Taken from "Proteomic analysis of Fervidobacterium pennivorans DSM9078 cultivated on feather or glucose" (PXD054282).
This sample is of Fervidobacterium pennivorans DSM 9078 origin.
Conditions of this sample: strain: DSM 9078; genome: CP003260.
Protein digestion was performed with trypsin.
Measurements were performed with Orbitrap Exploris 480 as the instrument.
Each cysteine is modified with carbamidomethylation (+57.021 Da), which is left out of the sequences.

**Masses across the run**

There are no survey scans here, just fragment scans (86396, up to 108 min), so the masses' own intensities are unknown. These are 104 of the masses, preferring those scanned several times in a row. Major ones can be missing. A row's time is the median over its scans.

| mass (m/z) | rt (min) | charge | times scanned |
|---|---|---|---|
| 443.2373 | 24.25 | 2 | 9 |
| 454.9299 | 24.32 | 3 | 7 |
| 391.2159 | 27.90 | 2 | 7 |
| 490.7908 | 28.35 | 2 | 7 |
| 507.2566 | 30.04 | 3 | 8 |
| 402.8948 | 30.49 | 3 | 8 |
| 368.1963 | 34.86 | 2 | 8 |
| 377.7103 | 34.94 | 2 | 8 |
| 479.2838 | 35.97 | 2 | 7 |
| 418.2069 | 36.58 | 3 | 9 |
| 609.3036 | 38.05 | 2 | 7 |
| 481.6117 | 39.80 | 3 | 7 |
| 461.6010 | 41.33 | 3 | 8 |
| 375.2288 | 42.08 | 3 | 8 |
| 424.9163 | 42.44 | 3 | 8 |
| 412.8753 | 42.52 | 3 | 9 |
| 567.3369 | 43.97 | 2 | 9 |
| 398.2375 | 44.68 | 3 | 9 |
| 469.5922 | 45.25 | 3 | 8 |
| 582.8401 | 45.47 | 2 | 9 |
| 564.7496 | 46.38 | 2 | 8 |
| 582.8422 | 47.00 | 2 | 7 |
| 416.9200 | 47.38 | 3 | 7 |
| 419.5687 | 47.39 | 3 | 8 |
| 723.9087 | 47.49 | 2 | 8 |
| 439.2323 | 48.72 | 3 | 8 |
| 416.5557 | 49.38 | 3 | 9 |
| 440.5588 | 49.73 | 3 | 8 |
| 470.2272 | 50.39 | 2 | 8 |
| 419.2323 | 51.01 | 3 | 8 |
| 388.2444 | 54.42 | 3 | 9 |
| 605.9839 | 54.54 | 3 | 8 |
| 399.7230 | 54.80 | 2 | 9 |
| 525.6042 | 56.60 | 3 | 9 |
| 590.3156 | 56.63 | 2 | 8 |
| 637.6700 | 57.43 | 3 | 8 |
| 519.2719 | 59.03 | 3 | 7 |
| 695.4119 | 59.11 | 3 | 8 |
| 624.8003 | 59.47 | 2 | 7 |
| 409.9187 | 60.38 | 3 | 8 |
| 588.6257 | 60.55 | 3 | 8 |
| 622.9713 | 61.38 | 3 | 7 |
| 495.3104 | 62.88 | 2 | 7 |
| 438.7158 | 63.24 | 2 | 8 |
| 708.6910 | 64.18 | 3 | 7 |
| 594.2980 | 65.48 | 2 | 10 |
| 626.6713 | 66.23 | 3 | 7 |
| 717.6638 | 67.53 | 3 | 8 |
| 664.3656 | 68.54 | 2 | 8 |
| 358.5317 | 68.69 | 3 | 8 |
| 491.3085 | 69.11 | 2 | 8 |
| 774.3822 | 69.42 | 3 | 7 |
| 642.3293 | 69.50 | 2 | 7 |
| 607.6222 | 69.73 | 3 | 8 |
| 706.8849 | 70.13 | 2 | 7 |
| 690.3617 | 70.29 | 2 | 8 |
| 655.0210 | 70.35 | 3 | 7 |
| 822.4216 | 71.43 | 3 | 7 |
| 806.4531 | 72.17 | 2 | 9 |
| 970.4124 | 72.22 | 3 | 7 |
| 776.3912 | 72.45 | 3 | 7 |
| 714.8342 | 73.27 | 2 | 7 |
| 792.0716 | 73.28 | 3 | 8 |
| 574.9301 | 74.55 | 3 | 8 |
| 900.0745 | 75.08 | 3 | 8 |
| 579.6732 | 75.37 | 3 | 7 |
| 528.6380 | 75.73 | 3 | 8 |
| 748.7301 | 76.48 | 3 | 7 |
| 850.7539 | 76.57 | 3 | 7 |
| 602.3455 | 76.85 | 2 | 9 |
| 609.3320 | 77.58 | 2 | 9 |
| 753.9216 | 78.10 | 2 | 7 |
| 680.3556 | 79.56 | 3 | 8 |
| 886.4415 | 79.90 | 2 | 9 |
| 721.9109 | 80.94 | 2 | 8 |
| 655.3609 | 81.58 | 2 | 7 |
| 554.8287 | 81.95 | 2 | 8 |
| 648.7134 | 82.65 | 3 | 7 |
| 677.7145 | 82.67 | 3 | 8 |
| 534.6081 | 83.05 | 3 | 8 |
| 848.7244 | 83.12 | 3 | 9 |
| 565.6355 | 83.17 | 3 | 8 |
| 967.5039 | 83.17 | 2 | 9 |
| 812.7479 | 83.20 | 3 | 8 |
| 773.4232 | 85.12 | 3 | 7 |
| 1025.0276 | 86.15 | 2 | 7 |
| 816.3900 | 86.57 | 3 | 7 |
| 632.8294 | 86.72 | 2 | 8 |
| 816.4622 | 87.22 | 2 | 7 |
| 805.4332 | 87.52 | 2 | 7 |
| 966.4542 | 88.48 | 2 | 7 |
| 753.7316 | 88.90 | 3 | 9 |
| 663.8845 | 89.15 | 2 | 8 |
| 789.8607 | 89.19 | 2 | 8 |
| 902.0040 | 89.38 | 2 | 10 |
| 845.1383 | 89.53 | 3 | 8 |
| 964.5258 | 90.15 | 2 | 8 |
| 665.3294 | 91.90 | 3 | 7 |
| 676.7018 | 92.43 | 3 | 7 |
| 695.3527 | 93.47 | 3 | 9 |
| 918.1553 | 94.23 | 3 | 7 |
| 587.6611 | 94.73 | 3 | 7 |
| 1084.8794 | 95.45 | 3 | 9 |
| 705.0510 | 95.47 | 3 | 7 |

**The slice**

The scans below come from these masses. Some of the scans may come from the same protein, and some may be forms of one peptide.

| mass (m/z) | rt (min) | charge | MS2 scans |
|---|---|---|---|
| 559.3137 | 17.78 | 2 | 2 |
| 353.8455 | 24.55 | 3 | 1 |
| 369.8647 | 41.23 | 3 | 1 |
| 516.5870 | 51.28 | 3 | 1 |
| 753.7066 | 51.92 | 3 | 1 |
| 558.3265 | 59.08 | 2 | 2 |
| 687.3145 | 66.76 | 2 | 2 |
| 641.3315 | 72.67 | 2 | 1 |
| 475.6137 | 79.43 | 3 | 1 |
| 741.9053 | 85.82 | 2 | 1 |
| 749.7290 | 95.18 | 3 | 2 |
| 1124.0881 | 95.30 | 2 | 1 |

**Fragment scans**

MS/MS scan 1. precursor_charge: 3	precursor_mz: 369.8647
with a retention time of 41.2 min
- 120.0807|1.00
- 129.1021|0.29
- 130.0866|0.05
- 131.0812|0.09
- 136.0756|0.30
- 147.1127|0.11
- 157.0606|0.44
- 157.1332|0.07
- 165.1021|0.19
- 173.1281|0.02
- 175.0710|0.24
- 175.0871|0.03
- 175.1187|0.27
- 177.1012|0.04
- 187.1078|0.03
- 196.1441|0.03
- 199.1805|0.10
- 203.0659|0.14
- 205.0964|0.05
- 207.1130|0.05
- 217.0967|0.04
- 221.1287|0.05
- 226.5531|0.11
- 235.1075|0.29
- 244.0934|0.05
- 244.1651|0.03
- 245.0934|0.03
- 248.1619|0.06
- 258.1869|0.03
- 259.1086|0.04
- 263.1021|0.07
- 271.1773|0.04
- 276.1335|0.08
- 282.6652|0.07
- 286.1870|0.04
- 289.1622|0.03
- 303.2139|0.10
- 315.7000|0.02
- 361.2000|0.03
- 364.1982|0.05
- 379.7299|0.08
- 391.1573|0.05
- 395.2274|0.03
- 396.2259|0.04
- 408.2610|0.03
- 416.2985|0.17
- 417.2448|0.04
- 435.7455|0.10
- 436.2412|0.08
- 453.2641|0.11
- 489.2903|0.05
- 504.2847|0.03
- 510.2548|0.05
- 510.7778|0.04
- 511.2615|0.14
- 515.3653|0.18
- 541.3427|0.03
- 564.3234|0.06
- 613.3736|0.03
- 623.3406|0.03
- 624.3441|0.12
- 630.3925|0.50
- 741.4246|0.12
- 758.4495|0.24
Best match: SDFQDVLKR
Confidence: very high
Source protein: Hydrolase, TatD family (Ferpe_1003, H9UC69)
Labelled peaks:
- 120.0807: F immonium
- 175.0710: a2
- 175.1187: y1
- 203.0659: b2
- 235.1075: DF-CO internal
- 244.0934: QD internal
- 258.1869: y4++
- 263.1021: DF internal
- 276.1335: FQ internal
- 286.1870: y2-NH3
- 303.2139: y2
- 315.7000: y5++
- 379.7299: y6++
- 416.2985: y3
- 453.2641: y7++
- 510.7778: y8++
- 515.3653: y4
- 630.3925: y5
- 741.4246: y6-NH3
- 758.4495: y6

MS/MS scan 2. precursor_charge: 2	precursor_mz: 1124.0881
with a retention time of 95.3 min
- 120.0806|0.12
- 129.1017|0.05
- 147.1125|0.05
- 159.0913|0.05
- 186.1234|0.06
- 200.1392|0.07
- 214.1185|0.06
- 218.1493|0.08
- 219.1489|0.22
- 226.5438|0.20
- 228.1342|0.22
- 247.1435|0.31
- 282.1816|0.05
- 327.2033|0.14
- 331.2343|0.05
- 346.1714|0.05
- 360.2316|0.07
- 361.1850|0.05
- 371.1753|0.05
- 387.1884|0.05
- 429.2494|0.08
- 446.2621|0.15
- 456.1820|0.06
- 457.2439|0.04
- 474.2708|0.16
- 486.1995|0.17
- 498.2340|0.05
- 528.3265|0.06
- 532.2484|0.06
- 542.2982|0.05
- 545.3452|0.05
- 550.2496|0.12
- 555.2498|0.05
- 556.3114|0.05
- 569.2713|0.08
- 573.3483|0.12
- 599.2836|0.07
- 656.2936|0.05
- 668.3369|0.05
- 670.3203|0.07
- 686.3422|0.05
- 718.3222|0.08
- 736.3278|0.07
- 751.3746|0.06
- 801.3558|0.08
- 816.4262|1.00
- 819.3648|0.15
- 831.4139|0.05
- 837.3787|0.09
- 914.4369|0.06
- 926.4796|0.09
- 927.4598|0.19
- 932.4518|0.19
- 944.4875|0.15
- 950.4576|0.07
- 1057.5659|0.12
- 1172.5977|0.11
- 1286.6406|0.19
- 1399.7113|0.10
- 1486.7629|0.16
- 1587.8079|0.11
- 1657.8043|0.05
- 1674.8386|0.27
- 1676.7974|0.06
Best match: FVLNVSTSLNDIQPCIDIAK
Confidence: very high
Source protein: Hydrolase, TatD family (Ferpe_1003, H9UC69)
Labelled peaks:
- 120.0806: F immonium
- 129.1017: y1-H2O
- 147.1125: y1
- 186.1234: NV-CO internal
- 200.1392: y2-H2O
- 214.1185: NV internal
- 218.1493: y2
- 219.1489: a2
- 228.1342: LN internal
- 247.1435: b2
- 327.2033: VLN internal
- 331.2343: y3
- 360.2316: b3
- 371.1753: PCI internal
- 446.2621: y4
- 457.2439: b4-NH3
- 474.2708: b4
- 486.1995: PCID internal
- 545.3452: a5
- 556.3114: b5-NH3
- 573.3483: b5
- 599.2836: PCIDI internal
- 670.3203: PCIDIA internal
- 816.4262: y7
- 831.4139: b8-NH3
- 926.4796: y8-H2O
- 927.4598: y8-NH3
- 944.4875: y8
- 1057.5659: y9
- 1172.5977: y10
- 1286.6406: y11
- 1399.7113: y12
- 1486.7629: y13
- 1587.8079: y14
- 1657.8043: y15-NH3
- 1674.8386: y15

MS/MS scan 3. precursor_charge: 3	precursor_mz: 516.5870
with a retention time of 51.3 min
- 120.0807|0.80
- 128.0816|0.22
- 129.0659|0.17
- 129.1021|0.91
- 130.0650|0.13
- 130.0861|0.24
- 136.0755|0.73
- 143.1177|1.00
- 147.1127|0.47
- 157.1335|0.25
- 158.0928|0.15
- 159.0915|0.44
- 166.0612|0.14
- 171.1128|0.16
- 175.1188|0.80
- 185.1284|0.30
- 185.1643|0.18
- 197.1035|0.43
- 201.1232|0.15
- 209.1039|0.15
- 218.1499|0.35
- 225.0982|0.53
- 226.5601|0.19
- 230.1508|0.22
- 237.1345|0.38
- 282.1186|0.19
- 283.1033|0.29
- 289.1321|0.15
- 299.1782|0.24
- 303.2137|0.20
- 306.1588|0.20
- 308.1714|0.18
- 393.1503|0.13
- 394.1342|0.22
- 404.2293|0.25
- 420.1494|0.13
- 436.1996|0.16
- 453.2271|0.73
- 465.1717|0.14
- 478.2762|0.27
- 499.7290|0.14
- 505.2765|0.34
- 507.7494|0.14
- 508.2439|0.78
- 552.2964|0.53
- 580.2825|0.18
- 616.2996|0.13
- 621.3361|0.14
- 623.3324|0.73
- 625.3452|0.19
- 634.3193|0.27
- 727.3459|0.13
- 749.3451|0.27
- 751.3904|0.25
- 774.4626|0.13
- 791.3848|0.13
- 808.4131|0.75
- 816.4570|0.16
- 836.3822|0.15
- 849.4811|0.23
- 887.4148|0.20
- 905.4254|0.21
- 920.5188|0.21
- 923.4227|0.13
Best match: GIVHAFSSDETWAK
Confidence: very high
Source protein: Hydrolase, TatD family (Ferpe_1003, H9UC69)
Labelled peaks:
- 120.0807: F immonium
- 129.1021: y1-H2O
- 130.0861: y1-NH3
- 143.1177: a2
- 147.1127: y1
- 159.0915: W immonium
- 171.1128: b2
- 201.1232: y2-NH3
- 218.1499: y2
- 308.1714: VHA internal
- 404.2293: y3
- 478.2762: b5
- 505.2765: y4
- 625.3452: b6
- 634.3193: y5
- 749.3451: y6
- 836.3822: y7

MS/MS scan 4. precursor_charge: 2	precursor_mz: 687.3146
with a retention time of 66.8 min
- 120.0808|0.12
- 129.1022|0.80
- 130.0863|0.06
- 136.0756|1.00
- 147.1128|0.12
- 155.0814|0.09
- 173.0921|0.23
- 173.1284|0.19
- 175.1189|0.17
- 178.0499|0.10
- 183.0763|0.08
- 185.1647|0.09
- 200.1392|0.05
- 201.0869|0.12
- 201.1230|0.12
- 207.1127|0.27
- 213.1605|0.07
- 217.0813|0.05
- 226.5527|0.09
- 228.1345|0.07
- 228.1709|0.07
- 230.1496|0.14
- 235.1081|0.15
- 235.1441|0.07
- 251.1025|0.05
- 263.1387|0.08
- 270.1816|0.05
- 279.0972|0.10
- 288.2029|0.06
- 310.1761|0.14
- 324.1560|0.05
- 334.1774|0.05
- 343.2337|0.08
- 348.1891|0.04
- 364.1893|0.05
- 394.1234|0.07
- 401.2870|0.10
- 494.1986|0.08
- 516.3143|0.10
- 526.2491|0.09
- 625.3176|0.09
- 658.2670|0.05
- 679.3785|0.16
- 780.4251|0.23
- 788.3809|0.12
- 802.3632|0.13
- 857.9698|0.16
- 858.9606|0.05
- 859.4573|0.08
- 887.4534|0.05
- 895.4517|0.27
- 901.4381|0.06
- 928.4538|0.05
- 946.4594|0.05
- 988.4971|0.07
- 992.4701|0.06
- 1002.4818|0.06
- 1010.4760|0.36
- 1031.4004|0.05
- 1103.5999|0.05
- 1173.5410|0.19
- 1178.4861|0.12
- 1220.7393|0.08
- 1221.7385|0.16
Best match: EAYDDTYDILR
Confidence: very high
Source protein: Hydrolase, TatD family (Ferpe_1003, H9UC69)
Labelled peaks:
- 136.0756: Y immonium
- 173.0921: a2
- 175.1189: y1
- 183.0763: b2-H2O
- 201.0869: b2
- 288.2029: y2
- 394.1234: YDD internal
- 401.2870: y3
- 516.3143: y4
- 679.3785: y5
- 780.4251: y6
- 895.4517: y7
- 992.4701: y8-H2O
- 1010.4760: y8
- 1173.5410: y9

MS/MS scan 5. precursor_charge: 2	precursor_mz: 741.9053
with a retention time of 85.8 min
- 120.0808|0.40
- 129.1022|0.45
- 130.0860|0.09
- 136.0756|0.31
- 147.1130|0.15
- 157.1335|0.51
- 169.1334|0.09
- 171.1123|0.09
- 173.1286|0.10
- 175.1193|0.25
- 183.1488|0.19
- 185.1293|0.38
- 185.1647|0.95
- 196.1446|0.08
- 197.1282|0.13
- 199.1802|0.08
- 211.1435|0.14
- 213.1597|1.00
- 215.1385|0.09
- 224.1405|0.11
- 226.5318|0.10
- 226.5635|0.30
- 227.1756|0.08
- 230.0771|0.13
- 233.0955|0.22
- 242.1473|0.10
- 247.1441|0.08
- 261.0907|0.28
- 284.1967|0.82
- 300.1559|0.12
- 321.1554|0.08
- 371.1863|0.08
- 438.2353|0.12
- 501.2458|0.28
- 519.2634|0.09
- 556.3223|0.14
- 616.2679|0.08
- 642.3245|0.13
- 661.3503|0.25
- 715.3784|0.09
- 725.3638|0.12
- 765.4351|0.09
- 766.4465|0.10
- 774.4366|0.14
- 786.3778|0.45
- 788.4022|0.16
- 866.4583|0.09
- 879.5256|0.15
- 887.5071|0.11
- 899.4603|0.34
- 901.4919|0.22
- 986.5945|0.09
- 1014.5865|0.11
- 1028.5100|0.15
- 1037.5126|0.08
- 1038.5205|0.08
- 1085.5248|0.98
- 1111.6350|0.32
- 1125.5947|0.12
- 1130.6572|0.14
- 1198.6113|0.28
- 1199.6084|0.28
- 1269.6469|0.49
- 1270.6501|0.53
Best match: VIAIGEIGLDYYR as its M+1 isotope
Confidence: very high
Source protein: Hydrolase, TatD family (Ferpe_1003, H9UC69)
Labelled peaks:
- 136.0756: Y immonium
- 157.1335: IA-CO internal
- 171.1123: IG internal
- 175.1193: y1
- 185.1293: IA internal
- 185.1647: a2
- 213.1597: b2
- 284.1967: b3
- 300.1559: IGE internal
- 321.1554: y2-NH3
- 501.2458: y3
- 616.2679: y4
- 786.3778: y6
- 899.4603: y7
- 1028.5100: y8
- 1085.5248: y9
- 1198.6113: y10
- 1199.6084: y10 13C
- 1269.6469: y11
- 1270.6501: y11 13C

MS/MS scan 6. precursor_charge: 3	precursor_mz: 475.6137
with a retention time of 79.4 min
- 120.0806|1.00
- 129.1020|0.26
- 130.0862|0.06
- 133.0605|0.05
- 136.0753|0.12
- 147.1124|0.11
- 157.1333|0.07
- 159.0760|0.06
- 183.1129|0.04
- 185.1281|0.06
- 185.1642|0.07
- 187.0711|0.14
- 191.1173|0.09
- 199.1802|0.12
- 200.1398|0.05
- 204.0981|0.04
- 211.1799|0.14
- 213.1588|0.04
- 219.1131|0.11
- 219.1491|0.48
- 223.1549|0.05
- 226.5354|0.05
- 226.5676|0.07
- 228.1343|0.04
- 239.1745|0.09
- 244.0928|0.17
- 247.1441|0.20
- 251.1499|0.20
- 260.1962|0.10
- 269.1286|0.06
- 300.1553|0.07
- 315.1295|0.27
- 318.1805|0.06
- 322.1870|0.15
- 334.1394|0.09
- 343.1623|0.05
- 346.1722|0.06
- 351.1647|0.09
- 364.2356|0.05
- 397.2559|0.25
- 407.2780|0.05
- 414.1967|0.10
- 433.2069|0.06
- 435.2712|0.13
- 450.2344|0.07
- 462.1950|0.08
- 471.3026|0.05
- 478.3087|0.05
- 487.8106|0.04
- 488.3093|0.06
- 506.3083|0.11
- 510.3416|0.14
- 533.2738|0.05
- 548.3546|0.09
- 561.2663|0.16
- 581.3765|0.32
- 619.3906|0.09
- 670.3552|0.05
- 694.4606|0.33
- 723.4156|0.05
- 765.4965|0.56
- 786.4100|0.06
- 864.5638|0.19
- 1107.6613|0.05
Best match: VFADQVALALHLK
Confidence: very high
Source protein: Hydrolase, TatD family (Ferpe_1003, H9UC69)
Labelled peaks:
- 120.0806: F immonium
- 129.1020: y1-H2O
- 130.0862: y1-NH3
- 147.1124: y1
- 157.1333: AL-CO internal
- 159.0760: AD-CO internal
- 185.1281: AL internal
- 187.0711: AD internal
- 191.1173: FA-CO internal
- 200.1398: QV-CO internal
- 219.1131: FA internal
- 219.1491: a2
- 223.1549: LH-CO internal
- 228.1343: QV internal
- 244.0928: DQ internal
- 247.1441: b2
- 251.1499: LH internal
- 260.1962: y2
- 315.1295: ADQ internal
- 318.1805: b3
- 322.1870: ALH internal
- 334.1394: FAD internal
- 343.1623: DQV internal
- 364.2356: LHL internal
- 397.2559: y3
- 414.1967: ADQV internal
- 433.2069: b4
- 435.2712: LALH internal
- 462.1950: FADQ internal
- 510.3416: y4
- 533.2738: a5
- 561.2663: b5
- 581.3765: y5
- 694.4606: y6
- 765.4965: y7
- 864.5638: y8
- 1107.6613: y10

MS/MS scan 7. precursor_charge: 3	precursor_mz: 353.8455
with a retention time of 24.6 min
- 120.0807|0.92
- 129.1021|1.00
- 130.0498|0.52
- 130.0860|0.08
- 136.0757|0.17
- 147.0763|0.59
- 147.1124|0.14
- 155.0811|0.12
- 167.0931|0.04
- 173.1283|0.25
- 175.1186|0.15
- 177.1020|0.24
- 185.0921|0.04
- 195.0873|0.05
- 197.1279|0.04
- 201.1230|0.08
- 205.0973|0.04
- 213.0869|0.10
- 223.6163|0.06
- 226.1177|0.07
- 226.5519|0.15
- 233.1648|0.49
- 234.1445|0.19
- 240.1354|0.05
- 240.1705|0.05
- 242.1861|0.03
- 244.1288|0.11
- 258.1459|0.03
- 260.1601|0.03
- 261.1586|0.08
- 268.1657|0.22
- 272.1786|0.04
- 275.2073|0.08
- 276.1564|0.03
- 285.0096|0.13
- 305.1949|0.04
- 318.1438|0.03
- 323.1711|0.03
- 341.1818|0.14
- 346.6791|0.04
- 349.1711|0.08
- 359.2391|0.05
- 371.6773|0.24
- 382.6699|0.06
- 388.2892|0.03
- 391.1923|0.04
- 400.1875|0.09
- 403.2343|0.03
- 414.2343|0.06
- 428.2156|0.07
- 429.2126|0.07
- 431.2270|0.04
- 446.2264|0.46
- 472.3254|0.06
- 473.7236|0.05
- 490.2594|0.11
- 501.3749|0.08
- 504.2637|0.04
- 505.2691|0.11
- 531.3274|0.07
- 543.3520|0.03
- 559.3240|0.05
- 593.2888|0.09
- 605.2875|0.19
Best match: IFGHDVSER
Confidence: very high
Source protein: Hydrolase, TatD family (Ferpe_1003, H9UC69)
Labelled peaks:
- 120.0807: F immonium
- 175.1186: y1
- 233.1648: a2
- 261.1586: b2
- 371.6773: y6++
- 391.1923: y3
- 400.1875: y7++
- 473.7236: y8++
- 490.2594: y4
- 605.2875: y5

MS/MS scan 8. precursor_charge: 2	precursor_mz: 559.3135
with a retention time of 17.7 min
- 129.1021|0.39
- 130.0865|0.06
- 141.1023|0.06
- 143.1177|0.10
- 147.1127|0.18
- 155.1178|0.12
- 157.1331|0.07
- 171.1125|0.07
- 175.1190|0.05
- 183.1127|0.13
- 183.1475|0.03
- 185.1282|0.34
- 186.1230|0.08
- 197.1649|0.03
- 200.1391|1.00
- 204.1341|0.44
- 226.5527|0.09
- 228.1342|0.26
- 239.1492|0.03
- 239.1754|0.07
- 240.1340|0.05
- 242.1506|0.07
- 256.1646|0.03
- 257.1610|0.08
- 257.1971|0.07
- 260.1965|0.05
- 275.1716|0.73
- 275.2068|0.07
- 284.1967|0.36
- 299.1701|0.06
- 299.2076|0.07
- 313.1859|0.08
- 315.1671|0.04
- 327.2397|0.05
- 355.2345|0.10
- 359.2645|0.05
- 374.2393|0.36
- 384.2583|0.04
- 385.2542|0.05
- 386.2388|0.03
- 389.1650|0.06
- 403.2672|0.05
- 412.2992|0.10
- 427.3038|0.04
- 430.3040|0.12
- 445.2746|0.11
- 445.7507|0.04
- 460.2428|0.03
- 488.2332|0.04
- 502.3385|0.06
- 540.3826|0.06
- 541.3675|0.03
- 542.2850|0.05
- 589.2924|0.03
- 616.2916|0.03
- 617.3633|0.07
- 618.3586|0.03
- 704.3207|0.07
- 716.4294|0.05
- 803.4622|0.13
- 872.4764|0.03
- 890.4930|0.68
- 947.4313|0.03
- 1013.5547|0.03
Best match: NISSVDVQKK
Confidence: very high
Source protein: Hydrolase, TatD family (Ferpe_1003, H9UC69)
Labelled peaks:
- 129.1021: y1-H2O
- 130.0865: y1-NH3
- 147.1127: y1
- 200.1391: a2
- 228.1342: b2
- 257.1971: y2-H2O
- 275.2068: y2
- 315.1671: b3
- 385.2542: y3-H2O
- 386.2388: y3-NH3
- 389.1650: SSVD internal
- 403.2672: y3
- 445.7507: y8++
- 502.3385: y4
- 616.2916: b6
- 617.3633: y5
- 716.4294: y6
- 803.4622: y7
- 872.4764: y8-H2O
- 890.4930: y8

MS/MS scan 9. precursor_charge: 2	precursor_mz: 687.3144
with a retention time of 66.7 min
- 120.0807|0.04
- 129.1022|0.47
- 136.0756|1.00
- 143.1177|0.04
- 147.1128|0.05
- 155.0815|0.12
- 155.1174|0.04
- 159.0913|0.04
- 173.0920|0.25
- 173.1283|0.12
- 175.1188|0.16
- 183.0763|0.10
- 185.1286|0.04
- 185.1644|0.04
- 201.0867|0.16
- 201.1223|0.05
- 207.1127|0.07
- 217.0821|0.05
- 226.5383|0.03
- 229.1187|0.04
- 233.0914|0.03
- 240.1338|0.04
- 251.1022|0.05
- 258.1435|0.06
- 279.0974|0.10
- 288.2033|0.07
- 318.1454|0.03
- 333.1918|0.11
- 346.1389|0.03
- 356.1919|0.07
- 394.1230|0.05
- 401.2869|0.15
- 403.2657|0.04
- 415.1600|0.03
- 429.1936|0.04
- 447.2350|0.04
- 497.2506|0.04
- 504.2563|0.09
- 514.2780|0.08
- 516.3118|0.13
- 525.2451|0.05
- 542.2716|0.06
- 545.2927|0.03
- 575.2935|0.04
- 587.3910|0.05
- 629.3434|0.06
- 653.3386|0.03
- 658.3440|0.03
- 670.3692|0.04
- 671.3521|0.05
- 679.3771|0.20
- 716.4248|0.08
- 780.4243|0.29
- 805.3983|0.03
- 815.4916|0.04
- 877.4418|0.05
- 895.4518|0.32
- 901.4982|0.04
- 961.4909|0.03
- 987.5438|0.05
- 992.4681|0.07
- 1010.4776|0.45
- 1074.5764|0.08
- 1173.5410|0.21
Same precursor as scan 4 and at about the same time. Recurring here: scan 4's y2, y3, y4, y5, y6, y7, y8 and y9.
Best match: EAYDDTYDILR
Confidence: very high
Source protein: Hydrolase, TatD family (Ferpe_1003, H9UC69)
Labelled peaks:
- 136.0756: Y immonium
- 173.0920: a2
- 175.1188: y1
- 183.0763: b2-H2O
- 201.0867: b2
- 201.1223: DI-CO internal
- 217.0821: DT internal
- 229.1187: DI internal
- 251.1022: YD-CO internal
- 279.0974: YD internal
- 288.2033: y2
- 346.1389: b3-H2O
- 394.1230: YDD internal
- 401.2869: y3
- 516.3118: y4
- 679.3771: y5
- 780.4243: y6
- 877.4418: y7-H2O
- 895.4518: y7
- 992.4681: y8-H2O
- 1010.4776: y8
- 1173.5410: y9

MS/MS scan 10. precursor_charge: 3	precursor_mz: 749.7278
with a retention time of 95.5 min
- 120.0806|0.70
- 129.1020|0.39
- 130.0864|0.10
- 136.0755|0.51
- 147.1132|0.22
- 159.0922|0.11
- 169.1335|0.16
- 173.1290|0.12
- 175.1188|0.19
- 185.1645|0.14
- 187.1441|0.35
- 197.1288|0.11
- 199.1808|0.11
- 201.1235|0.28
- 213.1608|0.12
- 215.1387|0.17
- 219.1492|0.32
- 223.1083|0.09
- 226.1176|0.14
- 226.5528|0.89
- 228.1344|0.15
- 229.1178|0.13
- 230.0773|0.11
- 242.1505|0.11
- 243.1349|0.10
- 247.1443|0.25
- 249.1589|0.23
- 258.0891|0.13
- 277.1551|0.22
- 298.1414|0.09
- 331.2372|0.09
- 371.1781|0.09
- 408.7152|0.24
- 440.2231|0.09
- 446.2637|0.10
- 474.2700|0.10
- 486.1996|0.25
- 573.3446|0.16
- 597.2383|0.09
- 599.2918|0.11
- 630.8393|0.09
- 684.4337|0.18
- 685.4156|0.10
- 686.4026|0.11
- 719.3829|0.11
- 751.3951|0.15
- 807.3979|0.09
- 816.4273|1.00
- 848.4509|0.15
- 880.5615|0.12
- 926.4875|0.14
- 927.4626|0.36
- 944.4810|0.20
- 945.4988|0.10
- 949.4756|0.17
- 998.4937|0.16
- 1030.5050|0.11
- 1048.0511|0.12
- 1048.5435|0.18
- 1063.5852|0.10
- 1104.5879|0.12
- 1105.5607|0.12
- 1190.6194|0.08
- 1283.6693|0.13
The same neutral mass as scan 2, at another charge and at about the same time. Recurring here: scan 2's b2, b4, b5, y1, y3, y4, y7 and y8.
Best match: FVLNVSTSLNDIQPCIDIAK
Confidence: very high
Source protein: Hydrolase, TatD family (Ferpe_1003, H9UC69)
Labelled peaks:
- 120.0806: F immonium
- 129.1020: y1-H2O
- 130.0864: y1-NH3
- 147.1132: y1
- 201.1235: y2-NH3
- 219.1492: a2
- 247.1443: b2
- 331.2372: y3
- 371.1781: PCI internal
- 408.7152: y7++
- 446.2637: y4
- 474.2700: b4
- 486.1996: PCID internal
- 573.3446: b5
- 719.3829: y6
- 816.4273: y7
- 848.4509: b8
- 926.4875: y8-H2O
- 927.4626: y8-NH3
- 944.4810: y8
- 1190.6194: b11

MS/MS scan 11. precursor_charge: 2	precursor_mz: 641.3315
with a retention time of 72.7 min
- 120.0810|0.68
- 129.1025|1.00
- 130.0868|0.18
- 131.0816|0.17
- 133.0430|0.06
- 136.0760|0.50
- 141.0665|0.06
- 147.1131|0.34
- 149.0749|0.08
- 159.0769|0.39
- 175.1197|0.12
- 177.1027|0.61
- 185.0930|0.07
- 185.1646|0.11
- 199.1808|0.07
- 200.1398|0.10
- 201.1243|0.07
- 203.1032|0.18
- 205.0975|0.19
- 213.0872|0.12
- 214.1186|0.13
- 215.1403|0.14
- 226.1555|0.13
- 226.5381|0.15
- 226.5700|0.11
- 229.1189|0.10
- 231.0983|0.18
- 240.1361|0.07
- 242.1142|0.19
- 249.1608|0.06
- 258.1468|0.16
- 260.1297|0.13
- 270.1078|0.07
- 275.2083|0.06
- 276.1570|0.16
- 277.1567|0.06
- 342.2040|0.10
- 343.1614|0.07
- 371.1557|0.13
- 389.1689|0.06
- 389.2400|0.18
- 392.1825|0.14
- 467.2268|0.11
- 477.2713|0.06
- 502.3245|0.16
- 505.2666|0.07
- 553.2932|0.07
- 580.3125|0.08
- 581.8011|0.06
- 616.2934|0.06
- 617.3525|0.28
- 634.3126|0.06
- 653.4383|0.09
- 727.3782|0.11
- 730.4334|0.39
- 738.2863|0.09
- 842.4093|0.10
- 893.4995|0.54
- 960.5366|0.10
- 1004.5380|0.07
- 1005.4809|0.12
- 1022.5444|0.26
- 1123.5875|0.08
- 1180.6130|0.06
Best match: TGTEYLDILEK
Confidence: very high
Source protein: Hydrolase, TatD family (Ferpe_1003, H9UC69)
Labelled peaks:
- 129.1025: y1-H2O
- 130.0868: y1-NH3
- 131.0816: a2
- 136.0760: Y immonium
- 141.0665: b2-H2O
- 147.1131: y1
- 159.0769: b2
- 201.1243: LD-CO internal
- 203.1032: TE-CO internal
- 213.0872: TE-H2O internal
- 229.1189: LD internal
- 231.0983: TE internal
- 242.1142: b3-H2O
- 249.1608: YL-CO internal
- 258.1468: y2-H2O
- 276.1570: y2
- 277.1567: YL internal
- 342.2040: LDI internal
- 371.1557: b4-H2O
- 389.1689: b4
- 389.2400: y3
- 392.1825: YLD internal
- 502.3245: y4
- 505.2666: YLDI internal
- 553.2932: y9-H2O++
- 581.8011: y10-H2O++
- 617.3525: y5
- 730.4334: y6
- 893.4995: y7
- 1004.5380: y8-H2O
- 1022.5444: y8
- 1123.5875: y9
- 1180.6130: y10

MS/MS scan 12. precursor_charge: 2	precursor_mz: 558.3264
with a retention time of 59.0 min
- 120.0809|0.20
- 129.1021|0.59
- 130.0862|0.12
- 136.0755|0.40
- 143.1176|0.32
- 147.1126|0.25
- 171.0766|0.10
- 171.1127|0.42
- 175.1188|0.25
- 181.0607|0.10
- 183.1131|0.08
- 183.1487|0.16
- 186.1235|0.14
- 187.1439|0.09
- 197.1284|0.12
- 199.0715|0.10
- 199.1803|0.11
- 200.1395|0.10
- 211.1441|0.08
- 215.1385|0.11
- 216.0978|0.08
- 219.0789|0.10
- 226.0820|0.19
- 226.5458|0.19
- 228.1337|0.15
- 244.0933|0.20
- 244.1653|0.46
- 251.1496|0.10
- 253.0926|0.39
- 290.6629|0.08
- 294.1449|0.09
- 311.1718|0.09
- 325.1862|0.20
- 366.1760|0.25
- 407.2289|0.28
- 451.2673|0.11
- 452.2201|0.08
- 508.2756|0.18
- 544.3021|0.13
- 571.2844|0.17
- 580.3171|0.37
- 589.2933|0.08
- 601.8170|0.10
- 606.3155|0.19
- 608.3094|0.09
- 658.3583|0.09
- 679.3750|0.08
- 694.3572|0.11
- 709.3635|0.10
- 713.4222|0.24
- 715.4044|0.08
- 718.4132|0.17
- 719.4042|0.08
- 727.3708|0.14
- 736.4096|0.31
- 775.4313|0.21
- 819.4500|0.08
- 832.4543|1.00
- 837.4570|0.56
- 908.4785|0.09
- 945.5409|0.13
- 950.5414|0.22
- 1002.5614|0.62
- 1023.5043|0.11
Best match: IGIGGPITYPK
Confidence: very high
Source protein: Hydrolase, TatD family (Ferpe_1003, H9UC69)
Labelled peaks:
- 129.1021: y1-H2O
- 130.0862: y1-NH3
- 136.0755: Y immonium
- 143.1176: a2
- 147.1126: y1
- 171.1127: b2
- 228.1337: GIG internal
- 244.1653: y2
- 325.1862: IGGP internal
- 407.2289: y3
- 508.2756: y4
- 718.4132: y6
- 775.4313: y7
- 832.4543: y8
- 945.5409: y9
- 1002.5614: y10
Apparently also in the isolation window: ENLIDHLTGVYNRK, 3+, precursor 557.96. Ions: b2 244.0933, y4 580.3171, y6 736.4096, y7 837.4570, y8 950.5414

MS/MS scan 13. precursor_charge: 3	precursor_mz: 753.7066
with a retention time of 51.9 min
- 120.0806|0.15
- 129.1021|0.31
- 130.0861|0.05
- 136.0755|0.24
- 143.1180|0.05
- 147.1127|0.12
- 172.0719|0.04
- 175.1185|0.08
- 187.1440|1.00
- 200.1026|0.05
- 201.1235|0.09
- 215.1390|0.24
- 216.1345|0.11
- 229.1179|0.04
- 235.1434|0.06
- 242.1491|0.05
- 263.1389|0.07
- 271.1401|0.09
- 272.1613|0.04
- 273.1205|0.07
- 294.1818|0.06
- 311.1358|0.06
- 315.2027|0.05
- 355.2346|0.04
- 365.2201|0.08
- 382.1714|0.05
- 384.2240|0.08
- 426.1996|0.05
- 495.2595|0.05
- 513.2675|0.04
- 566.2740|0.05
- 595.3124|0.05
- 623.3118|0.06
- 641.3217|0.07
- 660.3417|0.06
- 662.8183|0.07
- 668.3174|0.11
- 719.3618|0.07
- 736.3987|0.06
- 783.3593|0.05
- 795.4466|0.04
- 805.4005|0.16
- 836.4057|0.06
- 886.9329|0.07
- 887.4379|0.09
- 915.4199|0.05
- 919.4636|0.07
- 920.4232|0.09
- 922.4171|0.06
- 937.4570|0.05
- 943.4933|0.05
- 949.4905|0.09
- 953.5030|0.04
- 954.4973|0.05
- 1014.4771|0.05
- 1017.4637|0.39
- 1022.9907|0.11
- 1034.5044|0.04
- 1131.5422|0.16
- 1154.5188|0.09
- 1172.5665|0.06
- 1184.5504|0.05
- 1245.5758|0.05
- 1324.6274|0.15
Best match: TLGNTYTAIGIHPHDSTDAFK
Confidence: very high
Source protein: Hydrolase, TatD family (Ferpe_1003, H9UC69)
Labelled peaks:
- 120.0806: F immonium
- 129.1021: y1-H2O
- 130.0861: y1-NH3
- 136.0755: Y immonium
- 147.1127: y1
- 172.0719: GN internal
- 187.1440: a2
- 215.1390: b2
- 242.1491: AIG internal
- 272.1613: b3
- 273.1205: GNT internal
- 294.1818: y2
- 355.2346: AIGI internal
- 365.2201: y3
- 662.8183: y12++
- 668.3174: y6
- 719.3618: y13++
- 783.3593: y7
- 805.4005: y15++
- 886.9329: y16++
- 887.4379: y16++ 13C
- 937.4570: y17++
- 1014.4771: y19-NH3++
- 1017.4637: y9
- 1022.9907: y19++
- 1154.5188: y10
- 1324.6274: y12

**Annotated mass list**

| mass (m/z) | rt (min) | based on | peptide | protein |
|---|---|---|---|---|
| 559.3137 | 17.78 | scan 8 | NISSVDVQKK | Hydrolase, TatD family (H9UC69) |
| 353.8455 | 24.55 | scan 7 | IFGHDVSER | Hydrolase, TatD family (H9UC69) |
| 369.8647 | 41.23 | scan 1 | SDFQDVLKR | Hydrolase, TatD family (H9UC69) |
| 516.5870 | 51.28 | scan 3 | GIVHAFSSDETWAK | Hydrolase, TatD family (H9UC69) |
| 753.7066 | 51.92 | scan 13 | TLGNTYTAIGIHPHDSTDAFK | Hydrolase, TatD family (H9UC69) |
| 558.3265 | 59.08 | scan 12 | IGIGGPITYPK | Hydrolase, TatD family (H9UC69) |
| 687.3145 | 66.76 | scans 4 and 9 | EAYDDTYDILR | Hydrolase, TatD family (H9UC69) |
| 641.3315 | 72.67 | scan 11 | TGTEYLDILEK | Hydrolase, TatD family (H9UC69) |
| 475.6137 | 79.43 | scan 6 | VFADQVALALHLK | Hydrolase, TatD family (H9UC69) |
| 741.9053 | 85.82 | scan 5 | VIAIGEIGLDYYR as its M+1 isotope | Hydrolase, TatD family (H9UC69) |
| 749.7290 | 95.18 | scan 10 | FVLNVSTSLNDIQPCIDIAK | Hydrolase, TatD family (H9UC69) |
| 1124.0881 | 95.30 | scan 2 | FVLNVSTSLNDIQPCIDIAK | Hydrolase, TatD family (H9UC69) |

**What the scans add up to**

- Scans 1, 2, 3, 4, 5, 6, 7, 8, 9, 10, 11, 12 and 13: 11 peptides of Hydrolase, TatD family (Ferpe_1003, H9UC69). These scans cover residues 24-32, 38-89, 97-132, 141-151, 160-173, 182-192 and 242-250 of its 281 residues.